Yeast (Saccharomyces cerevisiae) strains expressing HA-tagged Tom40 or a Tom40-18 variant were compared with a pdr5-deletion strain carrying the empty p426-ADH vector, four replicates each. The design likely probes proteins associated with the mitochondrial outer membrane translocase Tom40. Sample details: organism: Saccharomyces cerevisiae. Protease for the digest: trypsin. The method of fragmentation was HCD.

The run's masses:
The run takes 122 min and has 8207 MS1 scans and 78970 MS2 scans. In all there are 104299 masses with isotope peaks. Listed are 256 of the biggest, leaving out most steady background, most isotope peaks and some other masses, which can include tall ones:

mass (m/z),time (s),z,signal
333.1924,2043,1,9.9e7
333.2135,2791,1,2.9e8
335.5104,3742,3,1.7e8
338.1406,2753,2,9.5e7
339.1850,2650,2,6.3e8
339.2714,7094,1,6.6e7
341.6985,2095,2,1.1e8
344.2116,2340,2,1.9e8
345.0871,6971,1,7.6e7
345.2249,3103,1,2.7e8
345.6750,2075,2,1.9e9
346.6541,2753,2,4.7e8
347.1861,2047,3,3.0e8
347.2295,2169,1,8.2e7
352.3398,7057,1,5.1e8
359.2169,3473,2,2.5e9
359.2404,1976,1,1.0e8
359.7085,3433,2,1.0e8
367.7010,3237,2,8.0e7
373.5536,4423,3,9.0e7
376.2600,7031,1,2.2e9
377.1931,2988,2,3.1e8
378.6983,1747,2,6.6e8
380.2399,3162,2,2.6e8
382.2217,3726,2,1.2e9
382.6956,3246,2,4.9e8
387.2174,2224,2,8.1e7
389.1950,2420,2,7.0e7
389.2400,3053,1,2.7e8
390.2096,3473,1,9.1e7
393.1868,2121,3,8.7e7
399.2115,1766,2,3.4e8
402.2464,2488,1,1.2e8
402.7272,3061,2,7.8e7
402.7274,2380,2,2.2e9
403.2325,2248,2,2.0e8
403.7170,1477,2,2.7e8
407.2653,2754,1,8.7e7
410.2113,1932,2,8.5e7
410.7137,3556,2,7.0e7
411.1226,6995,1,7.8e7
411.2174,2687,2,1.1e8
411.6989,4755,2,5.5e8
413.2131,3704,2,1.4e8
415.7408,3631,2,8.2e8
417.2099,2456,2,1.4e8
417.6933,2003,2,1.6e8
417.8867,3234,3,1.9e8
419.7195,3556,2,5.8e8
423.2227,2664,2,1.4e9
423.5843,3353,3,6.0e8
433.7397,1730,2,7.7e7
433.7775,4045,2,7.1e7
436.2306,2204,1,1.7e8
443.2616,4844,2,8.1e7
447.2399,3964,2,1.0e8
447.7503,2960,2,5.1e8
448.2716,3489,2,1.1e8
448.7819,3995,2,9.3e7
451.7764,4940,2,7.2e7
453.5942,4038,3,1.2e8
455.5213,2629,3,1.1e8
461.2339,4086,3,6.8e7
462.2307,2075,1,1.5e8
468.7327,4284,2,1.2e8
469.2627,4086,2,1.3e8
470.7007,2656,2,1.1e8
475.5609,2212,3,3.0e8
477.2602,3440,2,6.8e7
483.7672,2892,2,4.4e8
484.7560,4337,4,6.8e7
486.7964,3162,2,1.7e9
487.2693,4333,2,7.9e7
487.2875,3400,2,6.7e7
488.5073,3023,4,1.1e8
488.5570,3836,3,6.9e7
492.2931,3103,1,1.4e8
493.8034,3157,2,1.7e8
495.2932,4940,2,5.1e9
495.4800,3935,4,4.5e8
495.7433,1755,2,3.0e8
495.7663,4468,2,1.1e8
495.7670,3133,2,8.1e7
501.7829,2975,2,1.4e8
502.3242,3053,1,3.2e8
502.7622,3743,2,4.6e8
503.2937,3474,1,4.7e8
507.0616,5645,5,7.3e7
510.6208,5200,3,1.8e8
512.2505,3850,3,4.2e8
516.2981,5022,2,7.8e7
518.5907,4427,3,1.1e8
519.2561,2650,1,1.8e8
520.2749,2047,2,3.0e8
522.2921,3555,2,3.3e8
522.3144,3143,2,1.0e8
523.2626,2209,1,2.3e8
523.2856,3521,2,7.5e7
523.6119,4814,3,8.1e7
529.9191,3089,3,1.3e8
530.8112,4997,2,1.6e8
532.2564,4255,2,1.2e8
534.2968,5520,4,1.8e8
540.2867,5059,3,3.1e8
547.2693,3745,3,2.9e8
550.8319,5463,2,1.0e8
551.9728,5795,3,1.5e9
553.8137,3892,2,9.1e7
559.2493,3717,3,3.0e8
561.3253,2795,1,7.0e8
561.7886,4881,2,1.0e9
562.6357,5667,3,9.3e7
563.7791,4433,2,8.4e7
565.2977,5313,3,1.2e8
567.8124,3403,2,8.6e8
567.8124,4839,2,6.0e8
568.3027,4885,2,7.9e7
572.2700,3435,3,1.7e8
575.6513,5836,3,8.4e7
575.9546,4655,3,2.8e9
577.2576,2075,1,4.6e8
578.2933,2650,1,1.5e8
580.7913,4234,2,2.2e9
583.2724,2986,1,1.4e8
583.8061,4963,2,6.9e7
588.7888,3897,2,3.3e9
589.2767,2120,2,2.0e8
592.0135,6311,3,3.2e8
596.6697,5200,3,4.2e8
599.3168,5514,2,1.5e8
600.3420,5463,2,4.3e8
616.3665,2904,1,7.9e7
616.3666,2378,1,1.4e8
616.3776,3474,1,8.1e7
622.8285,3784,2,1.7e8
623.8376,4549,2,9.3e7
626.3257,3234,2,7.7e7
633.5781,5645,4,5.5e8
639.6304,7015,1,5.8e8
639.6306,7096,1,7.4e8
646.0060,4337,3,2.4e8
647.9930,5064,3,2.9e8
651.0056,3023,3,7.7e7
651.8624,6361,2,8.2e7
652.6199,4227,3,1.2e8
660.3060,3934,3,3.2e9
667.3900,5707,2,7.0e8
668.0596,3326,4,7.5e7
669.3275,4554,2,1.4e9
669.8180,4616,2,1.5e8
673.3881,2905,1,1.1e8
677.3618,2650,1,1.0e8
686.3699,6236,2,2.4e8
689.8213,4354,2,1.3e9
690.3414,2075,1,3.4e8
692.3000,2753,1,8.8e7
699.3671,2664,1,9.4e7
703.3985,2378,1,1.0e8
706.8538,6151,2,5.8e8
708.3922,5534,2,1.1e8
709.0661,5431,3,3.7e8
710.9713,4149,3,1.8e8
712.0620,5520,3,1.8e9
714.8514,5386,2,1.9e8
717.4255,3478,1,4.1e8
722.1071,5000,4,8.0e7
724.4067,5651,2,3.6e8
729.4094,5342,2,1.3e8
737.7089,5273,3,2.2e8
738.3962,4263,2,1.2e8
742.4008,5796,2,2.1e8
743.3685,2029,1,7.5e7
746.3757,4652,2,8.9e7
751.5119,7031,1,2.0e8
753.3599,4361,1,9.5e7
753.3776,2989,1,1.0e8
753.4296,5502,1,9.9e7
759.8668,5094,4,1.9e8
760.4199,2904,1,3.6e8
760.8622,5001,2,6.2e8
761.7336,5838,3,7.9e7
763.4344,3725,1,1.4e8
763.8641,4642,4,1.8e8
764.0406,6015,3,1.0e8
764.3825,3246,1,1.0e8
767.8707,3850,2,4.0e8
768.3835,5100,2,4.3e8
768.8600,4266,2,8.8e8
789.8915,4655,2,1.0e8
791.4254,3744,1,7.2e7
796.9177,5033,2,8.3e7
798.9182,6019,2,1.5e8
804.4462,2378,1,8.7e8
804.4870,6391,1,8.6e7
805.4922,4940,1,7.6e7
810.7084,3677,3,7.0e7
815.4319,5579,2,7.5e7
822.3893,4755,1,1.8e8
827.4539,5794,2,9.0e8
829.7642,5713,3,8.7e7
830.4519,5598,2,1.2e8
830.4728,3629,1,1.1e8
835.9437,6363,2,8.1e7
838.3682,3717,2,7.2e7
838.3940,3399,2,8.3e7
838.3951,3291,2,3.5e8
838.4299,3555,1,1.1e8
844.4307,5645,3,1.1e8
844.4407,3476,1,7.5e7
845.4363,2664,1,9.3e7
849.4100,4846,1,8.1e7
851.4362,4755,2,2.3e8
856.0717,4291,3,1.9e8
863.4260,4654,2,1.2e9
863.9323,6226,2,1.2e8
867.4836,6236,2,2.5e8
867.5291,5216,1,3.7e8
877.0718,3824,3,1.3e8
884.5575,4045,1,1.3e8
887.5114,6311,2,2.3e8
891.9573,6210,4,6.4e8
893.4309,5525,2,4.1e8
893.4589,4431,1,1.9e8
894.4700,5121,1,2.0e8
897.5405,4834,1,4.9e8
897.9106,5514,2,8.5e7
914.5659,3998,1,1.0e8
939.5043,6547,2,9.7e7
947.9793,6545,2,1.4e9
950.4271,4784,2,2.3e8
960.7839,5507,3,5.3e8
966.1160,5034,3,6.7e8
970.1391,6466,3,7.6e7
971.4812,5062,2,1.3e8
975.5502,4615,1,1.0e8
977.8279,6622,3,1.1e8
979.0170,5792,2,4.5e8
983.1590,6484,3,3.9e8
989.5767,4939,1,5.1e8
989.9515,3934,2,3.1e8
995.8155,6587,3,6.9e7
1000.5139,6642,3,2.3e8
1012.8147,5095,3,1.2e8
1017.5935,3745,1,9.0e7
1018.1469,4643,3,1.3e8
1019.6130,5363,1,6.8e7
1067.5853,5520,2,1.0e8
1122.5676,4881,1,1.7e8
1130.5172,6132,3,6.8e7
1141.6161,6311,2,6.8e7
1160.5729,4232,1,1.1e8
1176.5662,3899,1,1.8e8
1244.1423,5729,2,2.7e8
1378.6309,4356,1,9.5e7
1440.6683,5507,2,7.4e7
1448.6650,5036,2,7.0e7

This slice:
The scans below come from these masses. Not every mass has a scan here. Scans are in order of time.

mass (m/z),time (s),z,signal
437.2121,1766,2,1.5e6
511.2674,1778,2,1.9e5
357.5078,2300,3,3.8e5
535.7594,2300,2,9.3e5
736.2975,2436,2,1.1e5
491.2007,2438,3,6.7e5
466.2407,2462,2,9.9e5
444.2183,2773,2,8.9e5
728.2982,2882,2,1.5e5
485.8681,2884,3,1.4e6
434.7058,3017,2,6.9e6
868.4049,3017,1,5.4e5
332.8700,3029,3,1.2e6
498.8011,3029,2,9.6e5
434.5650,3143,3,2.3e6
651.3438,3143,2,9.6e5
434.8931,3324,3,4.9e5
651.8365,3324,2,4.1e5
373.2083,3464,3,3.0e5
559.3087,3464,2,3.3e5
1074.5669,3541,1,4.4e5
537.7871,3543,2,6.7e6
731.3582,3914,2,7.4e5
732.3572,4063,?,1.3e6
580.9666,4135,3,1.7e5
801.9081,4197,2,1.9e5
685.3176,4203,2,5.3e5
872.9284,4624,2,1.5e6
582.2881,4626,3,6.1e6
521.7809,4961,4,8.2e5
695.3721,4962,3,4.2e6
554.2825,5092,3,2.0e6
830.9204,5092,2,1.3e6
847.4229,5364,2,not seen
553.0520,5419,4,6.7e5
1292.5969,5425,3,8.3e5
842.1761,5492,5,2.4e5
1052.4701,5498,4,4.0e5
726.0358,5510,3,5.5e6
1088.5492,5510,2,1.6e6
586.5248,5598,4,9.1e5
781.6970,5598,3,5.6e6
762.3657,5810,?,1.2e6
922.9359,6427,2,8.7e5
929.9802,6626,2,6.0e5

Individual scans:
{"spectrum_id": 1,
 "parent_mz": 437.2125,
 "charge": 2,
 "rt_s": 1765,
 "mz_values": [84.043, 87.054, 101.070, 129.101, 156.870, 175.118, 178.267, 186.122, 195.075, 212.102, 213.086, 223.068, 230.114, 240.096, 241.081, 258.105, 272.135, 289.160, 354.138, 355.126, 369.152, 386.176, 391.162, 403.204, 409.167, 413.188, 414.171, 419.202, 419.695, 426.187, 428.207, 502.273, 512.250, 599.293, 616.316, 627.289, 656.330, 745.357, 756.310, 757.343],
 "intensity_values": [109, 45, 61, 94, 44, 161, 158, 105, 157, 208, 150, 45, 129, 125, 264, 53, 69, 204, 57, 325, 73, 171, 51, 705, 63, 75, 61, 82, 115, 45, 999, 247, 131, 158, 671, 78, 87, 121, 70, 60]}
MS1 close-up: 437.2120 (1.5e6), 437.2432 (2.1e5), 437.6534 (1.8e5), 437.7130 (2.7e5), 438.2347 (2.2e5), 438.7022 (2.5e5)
Leading candidate: QENVNNR
Match probability: 99%
Matched peaks: 428.207 -> p-H2O^2+, 403.204 -> y3, 616.316 -> y5, 355.126 -> b3-NH3, 241.081 -> b2-NH3, 502.273 -> y4, 289.160 -> y2, 386.176 -> y3-NH3, 175.118 -> y1, 599.293 -> y5-NH3, 230.114 -> a2, 240.096 -> b2-H2O, 745.357 -> y6, 84.043 -> Imm-E-H2O, 272.135 -> y2-NH3, 101.070 -> a1, 354.138 -> b3-H2O, 258.105 -> b2, 87.054 -> Imm-N

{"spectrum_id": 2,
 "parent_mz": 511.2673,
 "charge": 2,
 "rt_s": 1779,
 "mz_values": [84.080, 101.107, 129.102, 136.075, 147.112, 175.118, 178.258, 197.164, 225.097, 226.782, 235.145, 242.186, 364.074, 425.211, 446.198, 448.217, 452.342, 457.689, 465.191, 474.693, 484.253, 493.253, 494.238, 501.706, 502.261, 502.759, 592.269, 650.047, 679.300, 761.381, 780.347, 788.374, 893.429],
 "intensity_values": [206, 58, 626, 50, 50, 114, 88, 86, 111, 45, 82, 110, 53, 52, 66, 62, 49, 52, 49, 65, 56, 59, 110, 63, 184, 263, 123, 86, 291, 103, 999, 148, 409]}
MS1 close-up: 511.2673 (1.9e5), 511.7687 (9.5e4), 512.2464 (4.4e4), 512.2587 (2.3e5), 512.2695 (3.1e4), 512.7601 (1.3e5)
Leading candidate: KLTSGSGSER
Match probability: 99%
Matched peaks: 780.347 -> y8, 893.429 -> y9, 679.300 -> y7, 502.759 -> p-NH3^2+, 84.080 -> Imm-K-NH3, 502.261 -> p-H2O^2+, 592.269 -> y6, 175.118 -> y1, 242.186 -> b2, 235.145 -> b5-H2O^2+, 448.217 -> y4, 101.107 -> a1

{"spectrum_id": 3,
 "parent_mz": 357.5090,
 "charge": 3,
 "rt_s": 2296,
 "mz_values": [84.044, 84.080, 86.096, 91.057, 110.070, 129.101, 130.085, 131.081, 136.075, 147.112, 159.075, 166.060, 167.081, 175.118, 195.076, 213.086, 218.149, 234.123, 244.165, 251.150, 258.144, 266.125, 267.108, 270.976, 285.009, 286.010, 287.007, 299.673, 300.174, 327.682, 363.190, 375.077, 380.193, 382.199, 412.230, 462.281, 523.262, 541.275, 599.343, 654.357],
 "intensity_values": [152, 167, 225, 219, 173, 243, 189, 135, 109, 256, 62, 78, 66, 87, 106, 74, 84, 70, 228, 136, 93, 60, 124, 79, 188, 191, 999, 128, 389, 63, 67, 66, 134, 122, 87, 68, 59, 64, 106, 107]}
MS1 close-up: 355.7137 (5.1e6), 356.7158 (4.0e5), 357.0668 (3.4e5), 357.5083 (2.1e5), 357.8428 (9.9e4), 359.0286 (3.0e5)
Leading candidate: EESALEHQK
Match probability: 99%
Matched peaks: 147.112 -> y1, 129.101 -> y1-H2O, 86.096 -> Imm-L/I, 130.085 -> y1-NH3, 110.070 -> Imm-H, 84.080 -> Imm-K-NH3, 84.044 -> Imm-E-H2O, 380.193 -> internal LEH, 654.357 -> y5, 258.144 -> y2-NH3, 412.230 -> y3, 541.275 -> y4, 327.682 -> y5^2+, 523.262 -> y4-H2O

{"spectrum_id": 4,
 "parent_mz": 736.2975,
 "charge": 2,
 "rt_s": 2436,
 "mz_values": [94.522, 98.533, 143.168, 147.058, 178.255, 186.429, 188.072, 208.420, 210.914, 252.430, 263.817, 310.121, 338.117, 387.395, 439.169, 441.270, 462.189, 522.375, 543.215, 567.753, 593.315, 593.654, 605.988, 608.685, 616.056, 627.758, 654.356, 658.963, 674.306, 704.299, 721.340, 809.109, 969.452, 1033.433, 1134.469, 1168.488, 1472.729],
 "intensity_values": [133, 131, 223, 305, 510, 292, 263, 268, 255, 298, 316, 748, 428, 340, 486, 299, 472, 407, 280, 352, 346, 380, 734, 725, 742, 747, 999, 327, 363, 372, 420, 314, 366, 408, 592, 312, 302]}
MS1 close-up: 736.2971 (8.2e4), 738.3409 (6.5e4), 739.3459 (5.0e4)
Leading candidate: C[+71.0371]YTC[+71.0371]GQAGHM[+15.9949]SR
Match probability: 90%
Matched peaks: 310.121 -> a2, 1134.469 -> y10, 439.169 -> b3, 338.117 -> b2, 1033.433 -> y9, 704.299 -> p-CH4SO^2+, 674.306 -> y6, 567.753 -> y10^2+, 147.058 -> a1

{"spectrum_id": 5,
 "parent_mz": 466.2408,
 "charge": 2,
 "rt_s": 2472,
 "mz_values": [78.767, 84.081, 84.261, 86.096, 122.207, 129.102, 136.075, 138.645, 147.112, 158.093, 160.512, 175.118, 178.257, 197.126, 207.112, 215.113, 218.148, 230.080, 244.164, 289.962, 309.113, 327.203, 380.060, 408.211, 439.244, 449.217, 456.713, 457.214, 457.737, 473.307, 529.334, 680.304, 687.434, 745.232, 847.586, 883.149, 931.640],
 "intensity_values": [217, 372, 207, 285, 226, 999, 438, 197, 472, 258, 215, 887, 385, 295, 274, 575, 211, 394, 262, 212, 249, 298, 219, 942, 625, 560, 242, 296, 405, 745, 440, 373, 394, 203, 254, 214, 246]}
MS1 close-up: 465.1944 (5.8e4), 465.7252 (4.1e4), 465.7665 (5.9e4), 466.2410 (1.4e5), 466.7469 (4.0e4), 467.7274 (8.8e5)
Leading candidate: unidentified

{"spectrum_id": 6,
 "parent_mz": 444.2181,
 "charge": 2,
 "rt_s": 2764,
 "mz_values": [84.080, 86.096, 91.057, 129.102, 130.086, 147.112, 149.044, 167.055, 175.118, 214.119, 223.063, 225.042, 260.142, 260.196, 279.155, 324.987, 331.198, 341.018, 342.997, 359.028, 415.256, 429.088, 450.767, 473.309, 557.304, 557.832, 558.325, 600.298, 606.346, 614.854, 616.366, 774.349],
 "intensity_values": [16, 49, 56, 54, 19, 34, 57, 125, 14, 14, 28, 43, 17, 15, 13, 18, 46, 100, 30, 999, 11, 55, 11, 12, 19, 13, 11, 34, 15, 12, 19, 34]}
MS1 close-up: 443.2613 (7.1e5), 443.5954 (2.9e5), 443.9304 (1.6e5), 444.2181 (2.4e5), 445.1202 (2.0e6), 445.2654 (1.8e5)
Leading candidate: IC[+71.0371]GPDPSK
Match probability: 40%
Also possible: LC[+71.0371]GPDPSK (40%)
The sequence fits with Ile and with Leu.
Matched peaks (top candidate): 129.102 -> y1-H2O, 86.096 -> Imm-L/I, 331.198 -> y3, 600.298 -> y6, 147.112 -> y1, 774.349 -> y7, 130.086 -> y1-NH3, 260.142 -> a2, 84.080 -> Imm-K-NH3

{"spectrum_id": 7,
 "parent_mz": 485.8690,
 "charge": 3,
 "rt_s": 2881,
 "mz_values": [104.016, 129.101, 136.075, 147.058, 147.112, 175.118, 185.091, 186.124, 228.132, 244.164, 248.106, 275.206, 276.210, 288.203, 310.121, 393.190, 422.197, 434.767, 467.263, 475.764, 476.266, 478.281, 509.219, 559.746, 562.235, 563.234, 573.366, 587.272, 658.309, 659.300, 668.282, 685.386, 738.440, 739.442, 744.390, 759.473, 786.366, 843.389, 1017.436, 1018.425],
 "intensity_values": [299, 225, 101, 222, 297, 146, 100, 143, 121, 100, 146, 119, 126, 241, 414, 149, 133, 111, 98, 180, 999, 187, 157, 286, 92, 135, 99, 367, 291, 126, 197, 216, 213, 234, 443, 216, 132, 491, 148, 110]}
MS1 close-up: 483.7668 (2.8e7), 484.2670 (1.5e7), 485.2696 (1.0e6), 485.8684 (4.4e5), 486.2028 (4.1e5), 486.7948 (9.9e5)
Relative to scan 4, this peptide measures about 16.00 Da lighter. Shifted by that mass, divided by the ion's charge: scan 4's y6 to 658.309, y9 to 1017.436, y10^2+ to 559.746.
Leading candidate: C[+71.0371]YTC[+71.0371]GQAGHMSR
Match probability: 90%
Matched peaks: 843.389 -> y8, 310.121 -> a2, 587.272 -> y5, 658.309 -> y6, 559.746 -> y10^2+, 147.058 -> a1, 509.219 -> y9^2+, 393.190 -> y3, 1017.436 -> y9, 175.118 -> y1, 422.197 -> y8^2+, 786.366 -> y7, 136.075 -> Imm-Y

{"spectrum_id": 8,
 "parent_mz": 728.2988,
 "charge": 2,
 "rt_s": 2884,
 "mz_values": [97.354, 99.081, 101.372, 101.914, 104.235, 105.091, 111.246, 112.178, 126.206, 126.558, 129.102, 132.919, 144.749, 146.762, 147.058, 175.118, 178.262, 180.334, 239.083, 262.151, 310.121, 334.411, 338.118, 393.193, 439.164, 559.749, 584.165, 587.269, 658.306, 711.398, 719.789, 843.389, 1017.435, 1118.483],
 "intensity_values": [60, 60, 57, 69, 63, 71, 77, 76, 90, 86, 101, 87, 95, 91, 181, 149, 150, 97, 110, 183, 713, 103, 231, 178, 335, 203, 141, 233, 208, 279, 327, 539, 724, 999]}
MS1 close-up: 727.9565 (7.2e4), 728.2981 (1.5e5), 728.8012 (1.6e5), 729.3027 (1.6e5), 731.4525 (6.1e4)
The same neutral mass as scan 7, in a different charge state and at about the same time. Recurring here: scan 7's y1, y3, y5, y6, y8, y9 and y10^2+.
Leading candidate: C[+71.0371]YTC[+71.0371]GQAGHMSR
Match probability: 90%
Matched peaks: 1118.483 -> y10, 1017.435 -> y9, 310.121 -> a2, 843.389 -> y8, 439.164 -> b3, 719.789 -> p-NH3^2+, 587.269 -> y5, 338.118 -> b2, 658.306 -> y6, 559.749 -> y10^2+, 262.151 -> y2, 147.058 -> a1, 393.193 -> y3, 175.118 -> y1

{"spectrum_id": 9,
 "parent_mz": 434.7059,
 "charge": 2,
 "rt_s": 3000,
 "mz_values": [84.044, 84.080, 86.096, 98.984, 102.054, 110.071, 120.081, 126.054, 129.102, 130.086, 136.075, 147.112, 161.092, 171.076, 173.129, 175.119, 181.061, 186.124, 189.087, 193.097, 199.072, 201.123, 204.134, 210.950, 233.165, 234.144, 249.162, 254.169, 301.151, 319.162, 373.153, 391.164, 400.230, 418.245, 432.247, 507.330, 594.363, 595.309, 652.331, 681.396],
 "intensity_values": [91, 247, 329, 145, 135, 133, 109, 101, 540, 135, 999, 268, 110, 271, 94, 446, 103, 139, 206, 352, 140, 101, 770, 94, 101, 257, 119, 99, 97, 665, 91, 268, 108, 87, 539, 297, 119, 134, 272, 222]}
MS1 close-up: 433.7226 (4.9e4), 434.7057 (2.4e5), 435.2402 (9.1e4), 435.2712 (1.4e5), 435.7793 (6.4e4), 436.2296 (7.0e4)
Leading candidate: ESGYIDGK
Match probability: 99%
Matched peaks: 136.075 -> Imm-Y, 204.134 -> y2, 319.162 -> y3, 129.102 -> y1-H2O, 432.247 -> y4, 86.096 -> Imm-L/I, 652.331 -> y6, 147.112 -> y1, 84.080 -> Imm-K-NH3, 189.087 -> a2, 199.072 -> b2-H2O, 186.124 -> y2-H2O, 130.086 -> y1-NH3, 102.054 -> a1, 595.309 -> y5, 301.151 -> y3-H2O, 84.044 -> Imm-E-H2O

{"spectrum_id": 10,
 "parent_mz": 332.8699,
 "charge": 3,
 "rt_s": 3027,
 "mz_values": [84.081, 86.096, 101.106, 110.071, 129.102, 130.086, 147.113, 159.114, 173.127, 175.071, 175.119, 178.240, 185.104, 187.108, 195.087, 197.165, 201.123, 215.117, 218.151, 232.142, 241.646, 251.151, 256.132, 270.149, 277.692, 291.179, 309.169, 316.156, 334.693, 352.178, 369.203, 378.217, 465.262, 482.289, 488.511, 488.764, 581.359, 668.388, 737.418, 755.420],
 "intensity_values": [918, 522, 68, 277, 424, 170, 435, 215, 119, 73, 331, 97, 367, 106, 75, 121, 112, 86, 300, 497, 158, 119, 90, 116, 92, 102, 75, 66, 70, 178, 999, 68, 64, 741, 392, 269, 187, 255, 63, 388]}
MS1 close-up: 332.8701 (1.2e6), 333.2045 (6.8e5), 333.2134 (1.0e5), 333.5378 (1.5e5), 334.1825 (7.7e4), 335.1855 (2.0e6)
Leading candidate: KLSSVLHGR
Match probability: 99%
Matched peaks: 369.203 -> y3, 84.081 -> Imm-K-NH3, 482.289 -> y4, 86.096 -> Imm-L/I, 232.142 -> y2, 755.420 -> y7, 185.104 -> y3^2+, 175.119 -> y1, 110.071 -> Imm-H, 668.388 -> y6, 159.114 -> internal SV-CO, 581.359 -> y5, 352.178 -> y3-NH3, 241.646 -> y4^2+, 251.151 -> internal LH, 201.123 -> internal LS, 187.108 -> internal SV, 291.179 -> y5^2+, 215.117 -> y2-NH3, 195.087 -> internal HG, 175.071 -> internal SS, 334.693 -> y6^2+, 378.217 -> y7^2+, 101.106 -> a1, 465.262 -> y4-NH3, 737.418 -> y7-H2O

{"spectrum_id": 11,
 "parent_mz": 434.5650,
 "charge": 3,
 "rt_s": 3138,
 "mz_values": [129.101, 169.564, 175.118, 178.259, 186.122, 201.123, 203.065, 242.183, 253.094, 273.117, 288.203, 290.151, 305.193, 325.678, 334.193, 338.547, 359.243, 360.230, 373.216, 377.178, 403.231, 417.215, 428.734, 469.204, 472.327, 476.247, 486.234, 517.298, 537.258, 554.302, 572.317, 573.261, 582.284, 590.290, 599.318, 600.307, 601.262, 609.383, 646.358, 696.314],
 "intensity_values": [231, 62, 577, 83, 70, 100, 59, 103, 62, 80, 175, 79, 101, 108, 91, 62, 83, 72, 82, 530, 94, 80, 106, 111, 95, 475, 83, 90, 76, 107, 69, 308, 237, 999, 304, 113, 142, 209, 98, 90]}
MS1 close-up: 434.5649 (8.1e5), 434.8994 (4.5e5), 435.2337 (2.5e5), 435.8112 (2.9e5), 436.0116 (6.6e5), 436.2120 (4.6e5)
Leading candidate: LKENNINVSDR
Match probability: 99%
Matched peaks: 590.290 -> y5, 175.118 -> y1, 377.178 -> y3, 476.247 -> y4, 573.261 -> y5-NH3, 599.318 -> b5, 582.284 -> b5-NH3, 242.183 -> b2, 486.234 -> internal KENN, 273.117 -> y2-NH3, 290.151 -> y2, 203.065 -> internal SD

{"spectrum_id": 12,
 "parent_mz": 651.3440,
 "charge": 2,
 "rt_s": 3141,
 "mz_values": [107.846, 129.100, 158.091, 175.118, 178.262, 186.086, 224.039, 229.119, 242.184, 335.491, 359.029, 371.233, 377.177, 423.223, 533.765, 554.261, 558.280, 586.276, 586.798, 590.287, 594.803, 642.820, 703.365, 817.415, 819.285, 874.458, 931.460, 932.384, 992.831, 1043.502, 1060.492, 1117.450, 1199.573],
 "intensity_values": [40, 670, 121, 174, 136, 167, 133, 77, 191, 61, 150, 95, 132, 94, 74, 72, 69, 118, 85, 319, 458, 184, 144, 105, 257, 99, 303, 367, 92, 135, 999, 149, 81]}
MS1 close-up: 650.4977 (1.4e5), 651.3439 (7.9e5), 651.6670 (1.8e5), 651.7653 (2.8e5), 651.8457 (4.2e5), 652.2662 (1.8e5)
The same neutral mass as scan 11, in a different charge state and at about the same time. The peaks in common include scan 11's b2, y1, y3 and y5.
Leading candidate: LKENNINVSDR
Match probability: 99%
Matched peaks: 1060.492 -> y9, 594.803 -> y10^2+, 590.287 -> y5, 931.460 -> y8, 242.184 -> b2, 642.820 -> p-NH3^2+, 175.118 -> y1, 703.365 -> y6, 377.177 -> y3, 158.091 -> y1-NH3, 817.415 -> y7, 371.233 -> b3

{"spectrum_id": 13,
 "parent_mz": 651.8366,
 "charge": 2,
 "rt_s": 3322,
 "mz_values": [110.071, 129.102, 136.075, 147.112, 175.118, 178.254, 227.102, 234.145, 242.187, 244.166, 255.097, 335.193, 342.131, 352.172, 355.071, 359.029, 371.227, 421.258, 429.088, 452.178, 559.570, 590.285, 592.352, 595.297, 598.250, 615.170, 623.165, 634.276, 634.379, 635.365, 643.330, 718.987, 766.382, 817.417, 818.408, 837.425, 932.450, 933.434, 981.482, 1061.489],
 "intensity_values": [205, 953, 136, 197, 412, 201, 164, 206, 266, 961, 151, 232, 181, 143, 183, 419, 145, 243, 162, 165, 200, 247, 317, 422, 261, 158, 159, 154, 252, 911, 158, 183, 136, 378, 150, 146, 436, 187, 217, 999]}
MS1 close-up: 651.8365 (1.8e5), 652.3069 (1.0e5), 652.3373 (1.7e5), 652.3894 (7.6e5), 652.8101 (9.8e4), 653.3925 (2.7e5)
Against scan 12, this peptide measures about 0.99 Da heavier. The peaks in common include that scan's b2, b3, y1, y5 and y7. Shifted by that mass, divided by the ion's charge: scan 12's y8 to 932.450, y9 to 1061.489, y10^2+ to 595.297.
Leading candidate: LKEN(deam)NINVSDR
Match probability: 90%
Also possible: LKENN(deam)INVSDR (5%)
Localization is not certain.
Matched peaks (top candidate): 1061.489 -> y9, 932.450 -> y8, 595.297 -> y10^2+, 175.118 -> y1, 817.417 -> y7, 242.187 -> b2, 590.285 -> y5, 643.330 -> p-NH3^2+, 371.227 -> b3

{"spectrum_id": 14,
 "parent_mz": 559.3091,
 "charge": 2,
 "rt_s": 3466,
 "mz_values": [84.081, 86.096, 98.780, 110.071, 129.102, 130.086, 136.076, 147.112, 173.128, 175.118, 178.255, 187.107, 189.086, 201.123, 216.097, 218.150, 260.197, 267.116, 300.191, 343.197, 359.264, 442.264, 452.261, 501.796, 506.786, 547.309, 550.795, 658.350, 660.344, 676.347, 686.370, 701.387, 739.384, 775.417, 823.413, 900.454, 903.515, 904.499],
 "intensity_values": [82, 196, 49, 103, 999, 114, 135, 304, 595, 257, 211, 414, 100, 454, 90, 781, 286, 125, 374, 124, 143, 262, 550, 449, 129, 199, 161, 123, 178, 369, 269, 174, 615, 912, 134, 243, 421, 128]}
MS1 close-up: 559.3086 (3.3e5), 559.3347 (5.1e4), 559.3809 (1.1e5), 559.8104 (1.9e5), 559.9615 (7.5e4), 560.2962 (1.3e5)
Leading candidate: DVKVETIDAK
Match probability: 99%
Matched peaks: 129.102 -> y1-H2O, 775.417 -> y7, 218.150 -> y2, 452.261 -> y8^2+, 201.123 -> y2-NH3, 501.796 -> y9^2+, 903.515 -> y8, 187.107 -> a2, 676.347 -> y6, 147.112 -> y1, 442.264 -> b4, 900.454 -> b8, 547.309 -> y5, 86.096 -> Imm-L/I, 550.795 -> p-NH3^2+, 343.197 -> b3, 130.086 -> y1-NH3, 84.081 -> Imm-K-NH3

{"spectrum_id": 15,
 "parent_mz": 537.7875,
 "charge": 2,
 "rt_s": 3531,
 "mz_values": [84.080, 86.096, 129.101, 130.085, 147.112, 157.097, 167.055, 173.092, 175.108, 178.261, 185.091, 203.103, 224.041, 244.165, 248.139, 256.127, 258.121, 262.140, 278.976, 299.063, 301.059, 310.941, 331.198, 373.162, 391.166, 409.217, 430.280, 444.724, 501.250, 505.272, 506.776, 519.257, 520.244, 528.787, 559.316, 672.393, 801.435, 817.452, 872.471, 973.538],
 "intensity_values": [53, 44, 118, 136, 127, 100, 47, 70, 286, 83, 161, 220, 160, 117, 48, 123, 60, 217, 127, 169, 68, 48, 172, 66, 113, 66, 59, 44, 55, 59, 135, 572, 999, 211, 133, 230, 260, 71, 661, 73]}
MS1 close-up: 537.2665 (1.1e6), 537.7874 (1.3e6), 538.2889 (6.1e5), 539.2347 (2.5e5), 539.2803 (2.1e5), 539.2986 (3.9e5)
Leading candidate: TTAEIEVSPK
Match probability: 99%
Matched peaks: 872.471 -> y8, 175.108 -> a2, 801.435 -> y7, 672.393 -> y6, 203.103 -> b2, 528.787 -> p-H2O^2+, 331.198 -> y3, 185.091 -> b2-H2O, 130.085 -> y1-NH3, 147.112 -> y1, 256.127 -> b3-H2O, 129.101 -> y1-H2O, 244.165 -> y2, 173.092 -> internal TA, 84.080 -> Imm-K-NH3, 86.096 -> Imm-L/I

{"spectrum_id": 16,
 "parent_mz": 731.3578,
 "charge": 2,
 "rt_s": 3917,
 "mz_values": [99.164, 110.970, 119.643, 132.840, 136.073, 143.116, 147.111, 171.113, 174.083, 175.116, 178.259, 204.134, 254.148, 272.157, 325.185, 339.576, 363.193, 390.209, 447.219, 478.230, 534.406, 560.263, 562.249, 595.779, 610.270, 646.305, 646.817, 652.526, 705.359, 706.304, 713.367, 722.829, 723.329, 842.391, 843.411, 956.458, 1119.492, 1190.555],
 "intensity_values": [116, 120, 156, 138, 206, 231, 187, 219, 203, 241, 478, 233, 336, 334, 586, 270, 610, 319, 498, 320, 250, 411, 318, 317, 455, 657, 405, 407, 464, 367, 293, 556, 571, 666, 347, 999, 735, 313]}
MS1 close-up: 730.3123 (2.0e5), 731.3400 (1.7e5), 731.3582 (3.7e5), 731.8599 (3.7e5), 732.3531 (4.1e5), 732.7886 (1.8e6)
Leading candidate: GLTAYNHNIDTSR
Match probability: 99%
Matched peaks: 956.458 -> y8, 646.305 -> y11^2+, 363.193 -> y3, 325.185 -> b4-H2O, 705.359 -> y6, 560.263 -> y9^2+, 254.148 -> b3-H2O, 272.157 -> b3, 478.230 -> y4, 595.779 -> y10^2+, 1190.555 -> y10, 175.116 -> y1, 143.116 -> a2, 171.113 -> b2, 136.073 -> Imm-Y

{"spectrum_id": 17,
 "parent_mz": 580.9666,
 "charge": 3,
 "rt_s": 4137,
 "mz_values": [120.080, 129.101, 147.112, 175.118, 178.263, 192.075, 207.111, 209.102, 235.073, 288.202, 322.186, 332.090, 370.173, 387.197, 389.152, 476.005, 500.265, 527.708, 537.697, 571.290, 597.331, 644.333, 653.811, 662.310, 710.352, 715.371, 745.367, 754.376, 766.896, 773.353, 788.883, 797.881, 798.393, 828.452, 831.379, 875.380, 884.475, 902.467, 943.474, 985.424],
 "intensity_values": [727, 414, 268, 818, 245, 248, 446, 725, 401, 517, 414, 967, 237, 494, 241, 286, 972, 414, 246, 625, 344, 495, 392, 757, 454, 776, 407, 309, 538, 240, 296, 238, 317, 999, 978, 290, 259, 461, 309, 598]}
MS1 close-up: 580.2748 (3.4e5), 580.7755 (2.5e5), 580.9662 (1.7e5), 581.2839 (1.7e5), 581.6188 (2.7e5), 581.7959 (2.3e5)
Leading candidate: AHLLAFEKPEC[+71.0371]AGQR
Match probability: 90%
Matched peaks: 831.379 -> y7, 175.118 -> y1, 120.080 -> Imm-F, 209.102 -> b2, 766.896 -> y13^2+, 710.352 -> y12^2+, 322.186 -> b3, 653.811 -> y11^2+

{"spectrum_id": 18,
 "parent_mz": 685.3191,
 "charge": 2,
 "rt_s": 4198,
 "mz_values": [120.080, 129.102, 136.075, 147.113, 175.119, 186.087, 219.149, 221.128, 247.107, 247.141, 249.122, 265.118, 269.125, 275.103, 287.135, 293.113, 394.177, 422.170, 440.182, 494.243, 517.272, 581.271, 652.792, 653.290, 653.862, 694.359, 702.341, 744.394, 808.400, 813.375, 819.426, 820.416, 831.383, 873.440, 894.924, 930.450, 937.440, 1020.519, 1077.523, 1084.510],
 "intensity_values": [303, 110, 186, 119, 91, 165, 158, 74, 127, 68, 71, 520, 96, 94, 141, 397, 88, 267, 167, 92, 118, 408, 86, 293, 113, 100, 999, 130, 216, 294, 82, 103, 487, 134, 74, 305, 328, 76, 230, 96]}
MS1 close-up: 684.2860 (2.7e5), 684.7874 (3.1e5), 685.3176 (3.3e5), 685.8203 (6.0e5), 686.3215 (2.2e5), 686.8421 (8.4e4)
Leading candidate: EYFVEPNSAEGK
Match probability: 90%
Matched peaks: 702.341 -> y7, 265.118 -> a2, 831.383 -> y8, 293.113 -> b2, 930.450 -> y9, 120.080 -> Imm-F, 813.375 -> y8-H2O, 422.170 -> b3-H2O, 1077.523 -> y10, 136.075 -> Imm-Y, 440.182 -> b3, 147.113 -> y1, 129.102 -> y1-H2O, 275.103 -> b2-H2O

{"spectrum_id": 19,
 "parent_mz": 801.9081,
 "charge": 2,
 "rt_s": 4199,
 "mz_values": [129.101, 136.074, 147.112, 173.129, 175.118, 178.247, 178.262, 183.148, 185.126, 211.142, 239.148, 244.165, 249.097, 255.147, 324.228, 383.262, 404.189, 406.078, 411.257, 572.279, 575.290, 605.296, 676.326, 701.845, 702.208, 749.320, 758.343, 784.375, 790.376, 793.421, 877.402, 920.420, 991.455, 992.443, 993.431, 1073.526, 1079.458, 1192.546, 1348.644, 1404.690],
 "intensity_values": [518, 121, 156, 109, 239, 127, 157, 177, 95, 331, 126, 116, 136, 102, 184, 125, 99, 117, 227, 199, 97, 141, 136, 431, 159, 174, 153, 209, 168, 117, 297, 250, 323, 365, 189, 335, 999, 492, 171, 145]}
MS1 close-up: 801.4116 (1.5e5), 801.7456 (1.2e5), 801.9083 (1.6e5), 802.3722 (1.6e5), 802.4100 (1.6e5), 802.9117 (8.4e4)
Leading candidate: ISPLLSDSNASSQQR
Match probability: 99%
Matched peaks: 1079.458 -> y10, 1192.546 -> y11, 701.845 -> y13^2+, 211.142 -> internal PL, 877.402 -> y8, 175.118 -> y1, 411.257 -> b4, 324.228 -> internal PLL, 183.148 -> internal PL-CO, 790.376 -> y7, 605.296 -> y5, 676.326 -> y6, 383.262 -> a4, 173.129 -> a2

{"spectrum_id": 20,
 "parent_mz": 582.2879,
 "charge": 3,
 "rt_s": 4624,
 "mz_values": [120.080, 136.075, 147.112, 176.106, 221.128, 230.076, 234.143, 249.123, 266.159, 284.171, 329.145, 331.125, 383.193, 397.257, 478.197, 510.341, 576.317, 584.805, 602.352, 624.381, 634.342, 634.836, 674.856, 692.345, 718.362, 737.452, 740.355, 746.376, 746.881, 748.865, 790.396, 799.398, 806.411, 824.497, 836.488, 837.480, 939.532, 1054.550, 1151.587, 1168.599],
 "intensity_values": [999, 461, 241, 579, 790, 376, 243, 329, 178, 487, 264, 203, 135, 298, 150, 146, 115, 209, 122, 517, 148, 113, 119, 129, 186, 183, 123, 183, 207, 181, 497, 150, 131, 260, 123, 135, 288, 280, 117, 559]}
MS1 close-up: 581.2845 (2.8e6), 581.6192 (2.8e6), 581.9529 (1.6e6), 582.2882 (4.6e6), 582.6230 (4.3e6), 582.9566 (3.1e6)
Leading candidate: FTNDVNDDSLNIIHK
Match probability: 99%
Matched peaks: 120.080 -> Imm-F, 221.128 -> a2, 1168.599 -> y10, 624.381 -> y5, 790.396 -> y14-H2O^2+, 284.171 -> y2, 230.076 -> internal ND, 249.123 -> b2, 397.257 -> y3, 939.532 -> y8, 1054.550 -> y9, 329.145 -> internal NDV, 824.497 -> y7, 147.112 -> y1, 584.805 -> y10^2+, 331.125 -> internal TND, 737.452 -> y6, 748.865 -> y13^2+, 266.159 -> y2-H2O, 799.398 -> y14^2+, 478.197 -> b4, 634.342 -> y11^2+, 510.341 -> y4, 740.355 -> y13-NH3^2+, 1151.587 -> y10-NH3

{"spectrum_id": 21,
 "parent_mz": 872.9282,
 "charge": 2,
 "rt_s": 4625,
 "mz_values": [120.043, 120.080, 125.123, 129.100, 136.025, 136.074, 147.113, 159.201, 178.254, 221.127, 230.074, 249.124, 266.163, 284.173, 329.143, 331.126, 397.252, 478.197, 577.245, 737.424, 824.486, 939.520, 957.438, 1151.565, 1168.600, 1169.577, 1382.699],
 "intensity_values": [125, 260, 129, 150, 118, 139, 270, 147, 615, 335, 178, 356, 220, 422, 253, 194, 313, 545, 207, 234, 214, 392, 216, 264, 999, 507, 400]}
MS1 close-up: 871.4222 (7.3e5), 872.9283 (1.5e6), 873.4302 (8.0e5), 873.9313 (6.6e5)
The same neutral mass as scan 20, in a different charge state and at about the same time. Shared peaks include that scan's b2, b4, y1, y2, y3, y7, y8 and y10.
Leading candidate: FTNDVNDDSLNIIHK
Match probability: 99%
Matched peaks: 1168.600 -> y10, 478.197 -> b4, 284.173 -> y2, 1382.699 -> y12, 939.520 -> y8, 249.124 -> b2, 221.127 -> a2, 397.252 -> y3, 147.113 -> y1, 1151.565 -> y10-NH3, 120.080 -> Imm-F, 266.163 -> y2-H2O, 824.486 -> y7, 331.126 -> internal TND

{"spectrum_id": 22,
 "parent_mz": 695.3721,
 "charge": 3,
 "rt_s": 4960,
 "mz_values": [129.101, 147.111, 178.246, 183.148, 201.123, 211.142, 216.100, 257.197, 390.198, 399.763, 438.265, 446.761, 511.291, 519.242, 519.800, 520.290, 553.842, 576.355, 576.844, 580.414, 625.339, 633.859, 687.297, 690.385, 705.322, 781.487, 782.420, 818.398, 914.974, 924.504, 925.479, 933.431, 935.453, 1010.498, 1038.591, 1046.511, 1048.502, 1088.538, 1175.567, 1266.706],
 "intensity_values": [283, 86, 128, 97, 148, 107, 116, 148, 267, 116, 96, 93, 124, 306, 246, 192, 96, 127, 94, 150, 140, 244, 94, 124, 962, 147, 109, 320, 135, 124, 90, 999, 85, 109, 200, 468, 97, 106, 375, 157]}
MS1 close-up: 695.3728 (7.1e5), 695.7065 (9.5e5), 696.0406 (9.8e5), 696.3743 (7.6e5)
Leading candidate: KKPILNSQELDIWENEK
Match probability: 99%
Matched peaks: 933.431 -> y7, 705.322 -> y5, 1046.511 -> y8, 1175.567 -> y9, 818.398 -> y6, 519.242 -> y4, 129.101 -> b2^2+, 390.198 -> y3, 519.800 -> b9^2+, 633.859 -> b11^2+, 1038.591 -> b9, 1266.706 -> b11, 580.414 -> b5, 257.197 -> b2, 781.487 -> b7, 625.339 -> b11-NH3^2+, 690.385 -> b12^2+, 511.291 -> b9-NH3^2+, 211.142 -> internal PI, 183.148 -> internal PI-CO, 687.297 -> y5-H2O, 446.761 -> b8-NH3^2+, 147.111 -> y1

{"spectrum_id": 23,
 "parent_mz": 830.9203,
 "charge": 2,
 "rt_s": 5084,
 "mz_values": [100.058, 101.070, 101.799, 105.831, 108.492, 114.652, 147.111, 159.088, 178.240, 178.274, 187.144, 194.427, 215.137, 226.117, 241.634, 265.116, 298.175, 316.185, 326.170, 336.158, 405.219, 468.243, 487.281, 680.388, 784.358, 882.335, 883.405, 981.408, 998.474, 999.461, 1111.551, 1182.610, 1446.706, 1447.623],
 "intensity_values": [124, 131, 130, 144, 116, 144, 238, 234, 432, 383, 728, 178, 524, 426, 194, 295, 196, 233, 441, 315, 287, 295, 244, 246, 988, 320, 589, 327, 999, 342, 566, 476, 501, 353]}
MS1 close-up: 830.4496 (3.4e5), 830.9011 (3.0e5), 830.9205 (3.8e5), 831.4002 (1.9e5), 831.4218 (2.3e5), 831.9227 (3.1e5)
Leading candidate: TITYAIGENHDLWK
Match probability: 90%
Matched peaks: 998.474 -> y8, 187.144 -> a2, 1111.551 -> y9, 215.137 -> b2, 1446.706 -> y12, 1182.610 -> y10, 147.111 -> y1, 316.185 -> b3, 298.175 -> b3-H2O

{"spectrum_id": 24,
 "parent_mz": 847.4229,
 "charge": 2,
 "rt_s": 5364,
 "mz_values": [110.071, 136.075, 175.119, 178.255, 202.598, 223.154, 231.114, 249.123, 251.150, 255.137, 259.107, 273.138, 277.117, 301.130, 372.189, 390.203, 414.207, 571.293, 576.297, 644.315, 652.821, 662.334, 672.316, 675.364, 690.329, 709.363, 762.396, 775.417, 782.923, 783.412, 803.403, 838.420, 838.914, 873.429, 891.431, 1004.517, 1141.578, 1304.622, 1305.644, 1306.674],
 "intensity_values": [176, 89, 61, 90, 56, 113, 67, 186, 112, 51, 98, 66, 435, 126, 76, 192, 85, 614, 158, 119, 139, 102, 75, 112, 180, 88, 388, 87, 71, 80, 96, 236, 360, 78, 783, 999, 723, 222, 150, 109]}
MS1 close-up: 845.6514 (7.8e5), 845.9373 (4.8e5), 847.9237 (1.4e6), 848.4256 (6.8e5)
Leading candidate: EFLYHLESVC[+71.0371]NIR
Match probability: 90%
Matched peaks: 1004.517 -> y8, 891.431 -> y7, 1141.578 -> y9, 571.293 -> y9^2+, 277.117 -> b2, 762.396 -> y6, 838.914 -> p-NH3^2+, 838.420 -> p-H2O^2+, 1304.622 -> y10, 390.203 -> b3, 249.123 -> a2, 690.329 -> b5, 110.071 -> Imm-H, 576.297 -> y4, 652.821 -> y10^2+, 301.130 -> internal YH, 644.315 -> y10-NH3^2+, 223.154 -> internal HL-CO, 675.364 -> y5, 251.150 -> internal HL, 662.334 -> a5, 259.107 -> b2-H2O, 803.403 -> b6, 136.075 -> Imm-Y, 709.363 -> y11^2+, 775.417 -> a6, 873.429 -> y7-H2O, 372.189 -> b3-H2O, 672.316 -> b5-H2O, 175.119 -> y1

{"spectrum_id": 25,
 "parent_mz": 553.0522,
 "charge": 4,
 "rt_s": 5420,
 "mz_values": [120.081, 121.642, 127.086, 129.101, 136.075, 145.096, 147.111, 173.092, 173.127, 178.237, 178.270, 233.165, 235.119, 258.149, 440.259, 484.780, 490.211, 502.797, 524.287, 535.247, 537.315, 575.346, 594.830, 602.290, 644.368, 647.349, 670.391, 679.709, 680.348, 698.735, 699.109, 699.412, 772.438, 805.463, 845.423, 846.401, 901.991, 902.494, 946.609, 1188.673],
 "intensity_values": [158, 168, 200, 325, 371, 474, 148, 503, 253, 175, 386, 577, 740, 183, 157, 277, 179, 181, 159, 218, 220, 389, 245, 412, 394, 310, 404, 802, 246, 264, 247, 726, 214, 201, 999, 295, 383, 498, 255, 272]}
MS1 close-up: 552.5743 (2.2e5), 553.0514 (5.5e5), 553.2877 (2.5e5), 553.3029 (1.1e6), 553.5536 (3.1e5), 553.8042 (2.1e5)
Leading candidate: ATPHISDSIVNEEKLPFLAK
Match probability: 90%
Matched peaks: 679.709 -> y18^3+, 173.092 -> b2, 902.494 -> y16^2+ 13C, 145.096 -> a2, 644.368 -> y11^2+, 575.346 -> y5, 901.991 -> y16^2+, 129.101 -> y1-H2O, 647.349 -> y17^3+, 1188.673 -> y10, 594.830 -> y10^2+, 120.081 -> Imm-F, 147.111 -> y1

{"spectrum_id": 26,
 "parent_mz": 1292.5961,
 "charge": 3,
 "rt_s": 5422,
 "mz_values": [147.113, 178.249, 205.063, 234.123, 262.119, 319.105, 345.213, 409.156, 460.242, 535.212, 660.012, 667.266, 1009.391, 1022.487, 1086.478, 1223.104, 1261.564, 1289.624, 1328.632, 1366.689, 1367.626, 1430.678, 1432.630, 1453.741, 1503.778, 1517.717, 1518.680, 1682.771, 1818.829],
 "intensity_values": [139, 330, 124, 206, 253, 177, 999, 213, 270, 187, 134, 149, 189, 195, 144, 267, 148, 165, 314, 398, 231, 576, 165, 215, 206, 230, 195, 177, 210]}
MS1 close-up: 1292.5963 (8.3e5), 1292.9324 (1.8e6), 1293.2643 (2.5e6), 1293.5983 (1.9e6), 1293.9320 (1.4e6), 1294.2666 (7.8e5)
Leading candidate: NFM(ox)GNSFETISSTGSNAAIIHYSPPVENSSM(ox)IDPTK
Match probability: 90%
Matched peaks: 345.213 -> y3, 1430.678 -> y13, 1366.689 -> y13-CH4SO, 460.242 -> y4, 262.119 -> b2, 1517.717 -> y14, 409.156 -> b3, 234.123 -> a2, 1022.487 -> y18^2+, 319.105 -> internal M(ox)GN, 1432.630 -> b13, 147.113 -> y1, 205.063 -> internal M(ox)G

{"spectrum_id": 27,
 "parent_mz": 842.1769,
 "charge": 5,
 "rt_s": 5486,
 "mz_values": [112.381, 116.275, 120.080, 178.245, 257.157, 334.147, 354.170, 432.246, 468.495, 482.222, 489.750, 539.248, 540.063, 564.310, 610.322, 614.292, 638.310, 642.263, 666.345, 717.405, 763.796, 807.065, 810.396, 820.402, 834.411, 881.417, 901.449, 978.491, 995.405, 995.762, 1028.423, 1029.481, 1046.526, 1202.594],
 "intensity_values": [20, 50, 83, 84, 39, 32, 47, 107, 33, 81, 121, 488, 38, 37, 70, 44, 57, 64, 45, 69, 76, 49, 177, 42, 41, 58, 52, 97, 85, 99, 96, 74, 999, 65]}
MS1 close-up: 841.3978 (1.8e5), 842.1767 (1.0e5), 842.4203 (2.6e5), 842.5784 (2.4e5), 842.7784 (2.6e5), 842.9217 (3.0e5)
Leading candidate: FEDIHPYSVSYSWDKQVEDEDHM(ox)EVFPAGSSFPSTK
Match probability: 60%
Matched peaks: 810.396 -> y8, 489.750 -> y10^2+, 432.246 -> y4, 978.491 -> y10, 120.080 -> Imm-F, 666.345 -> y6

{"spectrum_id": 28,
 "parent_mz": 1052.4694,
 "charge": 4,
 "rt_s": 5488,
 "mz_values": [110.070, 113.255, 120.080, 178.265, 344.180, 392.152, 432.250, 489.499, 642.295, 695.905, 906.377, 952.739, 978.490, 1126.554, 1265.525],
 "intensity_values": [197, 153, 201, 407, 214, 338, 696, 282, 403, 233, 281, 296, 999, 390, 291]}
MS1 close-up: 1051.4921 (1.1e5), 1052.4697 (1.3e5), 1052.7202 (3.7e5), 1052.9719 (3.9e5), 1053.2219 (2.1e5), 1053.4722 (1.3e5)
Leading candidate: FEDIHPYSVSYSWDKQVEDEDHM(ox)EVFPAGSSFPSTK
Match probability: 60%
Matched peaks: 978.490 -> y10, 432.250 -> y4, 642.295 -> b5, 392.152 -> b3, 120.080 -> Imm-F, 110.070 -> Imm-H

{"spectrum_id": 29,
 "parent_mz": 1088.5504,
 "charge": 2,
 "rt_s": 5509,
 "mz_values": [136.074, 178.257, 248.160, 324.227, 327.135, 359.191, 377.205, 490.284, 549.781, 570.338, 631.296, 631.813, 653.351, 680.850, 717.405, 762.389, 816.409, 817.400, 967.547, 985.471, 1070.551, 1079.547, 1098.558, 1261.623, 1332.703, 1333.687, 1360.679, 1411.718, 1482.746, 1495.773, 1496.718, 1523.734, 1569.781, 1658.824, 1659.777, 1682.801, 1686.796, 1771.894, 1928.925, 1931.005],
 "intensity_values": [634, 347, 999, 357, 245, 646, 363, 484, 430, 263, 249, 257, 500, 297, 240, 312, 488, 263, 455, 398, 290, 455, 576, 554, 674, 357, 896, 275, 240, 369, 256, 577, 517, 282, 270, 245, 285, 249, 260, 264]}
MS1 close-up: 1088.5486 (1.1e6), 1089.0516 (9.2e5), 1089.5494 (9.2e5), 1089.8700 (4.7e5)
Leading candidate: LRDEVSGNNLYVYYIETK
Match probability: 90%
Matched peaks: 248.160 -> y2, 1360.679 -> b12, 359.191 -> y3-H2O, 136.074 -> Imm-Y, 1523.734 -> b13, 1098.558 -> b10, 1261.623 -> b11, 653.351 -> y5, 816.409 -> y6, 490.284 -> y4, 1079.547 -> p-H2O^2+, 549.781 -> b10^2+, 985.471 -> b9, 377.205 -> y3, 762.389 -> b13^2+, 680.850 -> b12^2+, 1686.796 -> b14, 1658.824 -> a14, 1928.925 -> b16, 327.135 -> internal YY

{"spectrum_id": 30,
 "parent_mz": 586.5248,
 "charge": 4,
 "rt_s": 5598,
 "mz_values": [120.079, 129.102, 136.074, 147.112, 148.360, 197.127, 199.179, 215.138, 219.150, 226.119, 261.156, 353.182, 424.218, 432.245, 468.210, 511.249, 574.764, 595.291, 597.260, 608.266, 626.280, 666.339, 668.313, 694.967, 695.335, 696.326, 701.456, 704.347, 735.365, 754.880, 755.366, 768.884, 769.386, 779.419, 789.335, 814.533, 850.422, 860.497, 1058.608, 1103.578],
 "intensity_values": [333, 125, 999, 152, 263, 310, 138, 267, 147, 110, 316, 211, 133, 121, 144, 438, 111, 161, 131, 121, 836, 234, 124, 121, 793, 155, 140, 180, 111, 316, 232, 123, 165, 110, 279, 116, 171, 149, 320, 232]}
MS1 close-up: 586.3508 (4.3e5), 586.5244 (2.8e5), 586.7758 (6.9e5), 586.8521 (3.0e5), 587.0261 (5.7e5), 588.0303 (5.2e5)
Leading candidate: ELQDEAIKHIDDFYDSYNK
Match probability: 90%
Matched peaks: 136.074 -> Imm-Y, 626.280 -> y5, 695.335 -> b12-H2O^2+, 511.249 -> y4, 120.079 -> Imm-F, 261.156 -> y2, 789.335 -> y6, 215.138 -> a2, 353.182 -> b3-H2O, 704.347 -> b12^2+, 769.386 -> b13-H2O^2+ 13C, 147.112 -> y1, 468.210 -> b4-H2O, 424.218 -> y3, 597.260 -> b5-H2O, 129.102 -> y1-H2O, 768.884 -> b13-H2O^2+, 608.266 -> y5-H2O

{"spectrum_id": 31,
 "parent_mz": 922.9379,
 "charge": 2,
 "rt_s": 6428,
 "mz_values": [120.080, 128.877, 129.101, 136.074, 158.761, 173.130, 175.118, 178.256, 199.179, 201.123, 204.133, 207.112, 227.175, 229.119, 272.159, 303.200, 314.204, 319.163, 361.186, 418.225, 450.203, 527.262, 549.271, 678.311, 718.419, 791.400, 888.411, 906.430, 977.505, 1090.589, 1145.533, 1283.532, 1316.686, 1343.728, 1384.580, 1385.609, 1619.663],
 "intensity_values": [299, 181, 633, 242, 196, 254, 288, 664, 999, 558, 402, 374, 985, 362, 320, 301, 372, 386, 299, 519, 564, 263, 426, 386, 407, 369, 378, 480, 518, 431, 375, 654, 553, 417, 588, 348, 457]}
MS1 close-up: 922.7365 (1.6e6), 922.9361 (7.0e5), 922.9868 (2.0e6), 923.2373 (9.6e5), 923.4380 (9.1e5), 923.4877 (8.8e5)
Leading candidate: LLSFTDDFDLEVMDGK
Match probability: 99%
Matched peaks: 199.179 -> a2, 227.175 -> b2, 1283.532 -> y11, 129.101 -> y1-H2O, 1384.580 -> y12, 450.203 -> y4, 201.123 -> internal LS, 906.430 -> y8, 549.271 -> y5, 204.133 -> y2, 678.311 -> y6, 319.163 -> y3, 888.411 -> y8-H2O, 314.204 -> b3, 791.400 -> y7, 229.119 -> internal DL, 120.080 -> Imm-F, 173.130 -> internal LS-CO

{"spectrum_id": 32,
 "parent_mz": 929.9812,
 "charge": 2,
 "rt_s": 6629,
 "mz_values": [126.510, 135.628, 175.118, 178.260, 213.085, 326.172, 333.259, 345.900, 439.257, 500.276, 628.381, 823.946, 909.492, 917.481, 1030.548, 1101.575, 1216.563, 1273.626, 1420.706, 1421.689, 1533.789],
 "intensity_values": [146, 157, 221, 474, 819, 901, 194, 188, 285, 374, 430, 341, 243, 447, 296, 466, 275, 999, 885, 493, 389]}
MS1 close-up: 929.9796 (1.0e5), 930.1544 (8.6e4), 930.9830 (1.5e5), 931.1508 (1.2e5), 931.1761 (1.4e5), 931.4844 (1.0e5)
Leading candidate: PDILFGDAISSDKPIDR
Match probability: 99%
Matched peaks: 1273.626 -> y12, 326.172 -> b3, 1420.706 -> y13, 213.085 -> b2, 1101.575 -> y10, 917.481 -> y8, 628.381 -> y5, 1533.789 -> y14, 500.276 -> y4, 823.946 -> y15^2+, 1030.548 -> y9, 439.257 -> b4, 175.118 -> y1

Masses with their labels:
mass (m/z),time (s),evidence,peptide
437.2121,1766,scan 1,QENVNNR
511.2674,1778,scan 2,KLTSGSGSER
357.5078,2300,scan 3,EESALEHQK
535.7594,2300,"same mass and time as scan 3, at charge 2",EESALEHQK
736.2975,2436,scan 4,C[+71.0371]YTC[+71.0371]GQAGHM[+15.9949]SR
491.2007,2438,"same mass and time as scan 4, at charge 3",C[+71.0371]YTC[+71.0371]GQAGHM[+15.9949]SR
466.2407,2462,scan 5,unlabelled
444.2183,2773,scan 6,IC[+71.0371]GPDPSK (only a guess)
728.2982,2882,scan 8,C[+71.0371]YTC[+71.0371]GQAGHMSR
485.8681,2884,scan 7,C[+71.0371]YTC[+71.0371]GQAGHMSR
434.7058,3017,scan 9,ESGYIDGK
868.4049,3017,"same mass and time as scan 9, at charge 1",ESGYIDGK
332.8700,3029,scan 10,KLSSVLHGR
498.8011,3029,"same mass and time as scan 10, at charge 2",KLSSVLHGR
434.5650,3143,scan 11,LKENNINVSDR
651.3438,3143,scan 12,LKENNINVSDR
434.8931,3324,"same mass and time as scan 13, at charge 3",LKEN(deam)NINVSDR (site uncertain)
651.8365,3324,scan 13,LKEN(deam)NINVSDR (site uncertain)
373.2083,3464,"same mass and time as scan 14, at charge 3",DVKVETIDAK
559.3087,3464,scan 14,DVKVETIDAK
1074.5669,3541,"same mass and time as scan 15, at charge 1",TTAEIEVSPK
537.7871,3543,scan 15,TTAEIEVSPK
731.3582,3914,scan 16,GLTAYNHNIDTSR
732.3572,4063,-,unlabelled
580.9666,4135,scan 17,AHLLAFEKPEC[+71.0371]AGQR
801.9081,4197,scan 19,ISPLLSDSNASSQQR
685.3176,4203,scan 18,EYFVEPNSAEGK
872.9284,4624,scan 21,FTNDVNDDSLNIIHK
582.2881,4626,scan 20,FTNDVNDDSLNIIHK
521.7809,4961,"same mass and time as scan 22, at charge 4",KKPILNSQELDIWENEK
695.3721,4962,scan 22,KKPILNSQELDIWENEK
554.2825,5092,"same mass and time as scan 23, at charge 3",TITYAIGENHDLWK
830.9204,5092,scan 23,TITYAIGENHDLWK
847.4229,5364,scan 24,EFLYHLESVC[+71.0371]NIR
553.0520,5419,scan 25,ATPHISDSIVNEEKLPFLAK
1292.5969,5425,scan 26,NFM(ox)GNSFETISSTGSNAAIIHYSPPVENSSM(ox)IDPTK
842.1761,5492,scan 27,FEDIHPYSVSYSWDKQVEDEDHM(ox)EVFPAGSSFPSTK (uncertain)
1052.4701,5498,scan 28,FEDIHPYSVSYSWDKQVEDEDHM(ox)EVFPAGSSFPSTK (uncertain)
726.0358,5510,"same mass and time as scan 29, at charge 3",LRDEVSGNNLYVYYIETK
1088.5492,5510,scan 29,LRDEVSGNNLYVYYIETK
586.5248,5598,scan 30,ELQDEAIKHIDDFYDSYNK
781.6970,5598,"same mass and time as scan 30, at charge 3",ELQDEAIKHIDDFYDSYNK
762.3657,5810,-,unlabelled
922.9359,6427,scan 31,LLSFTDDFDLEVMDGK
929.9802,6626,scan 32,PDILFGDAISSDKPIDR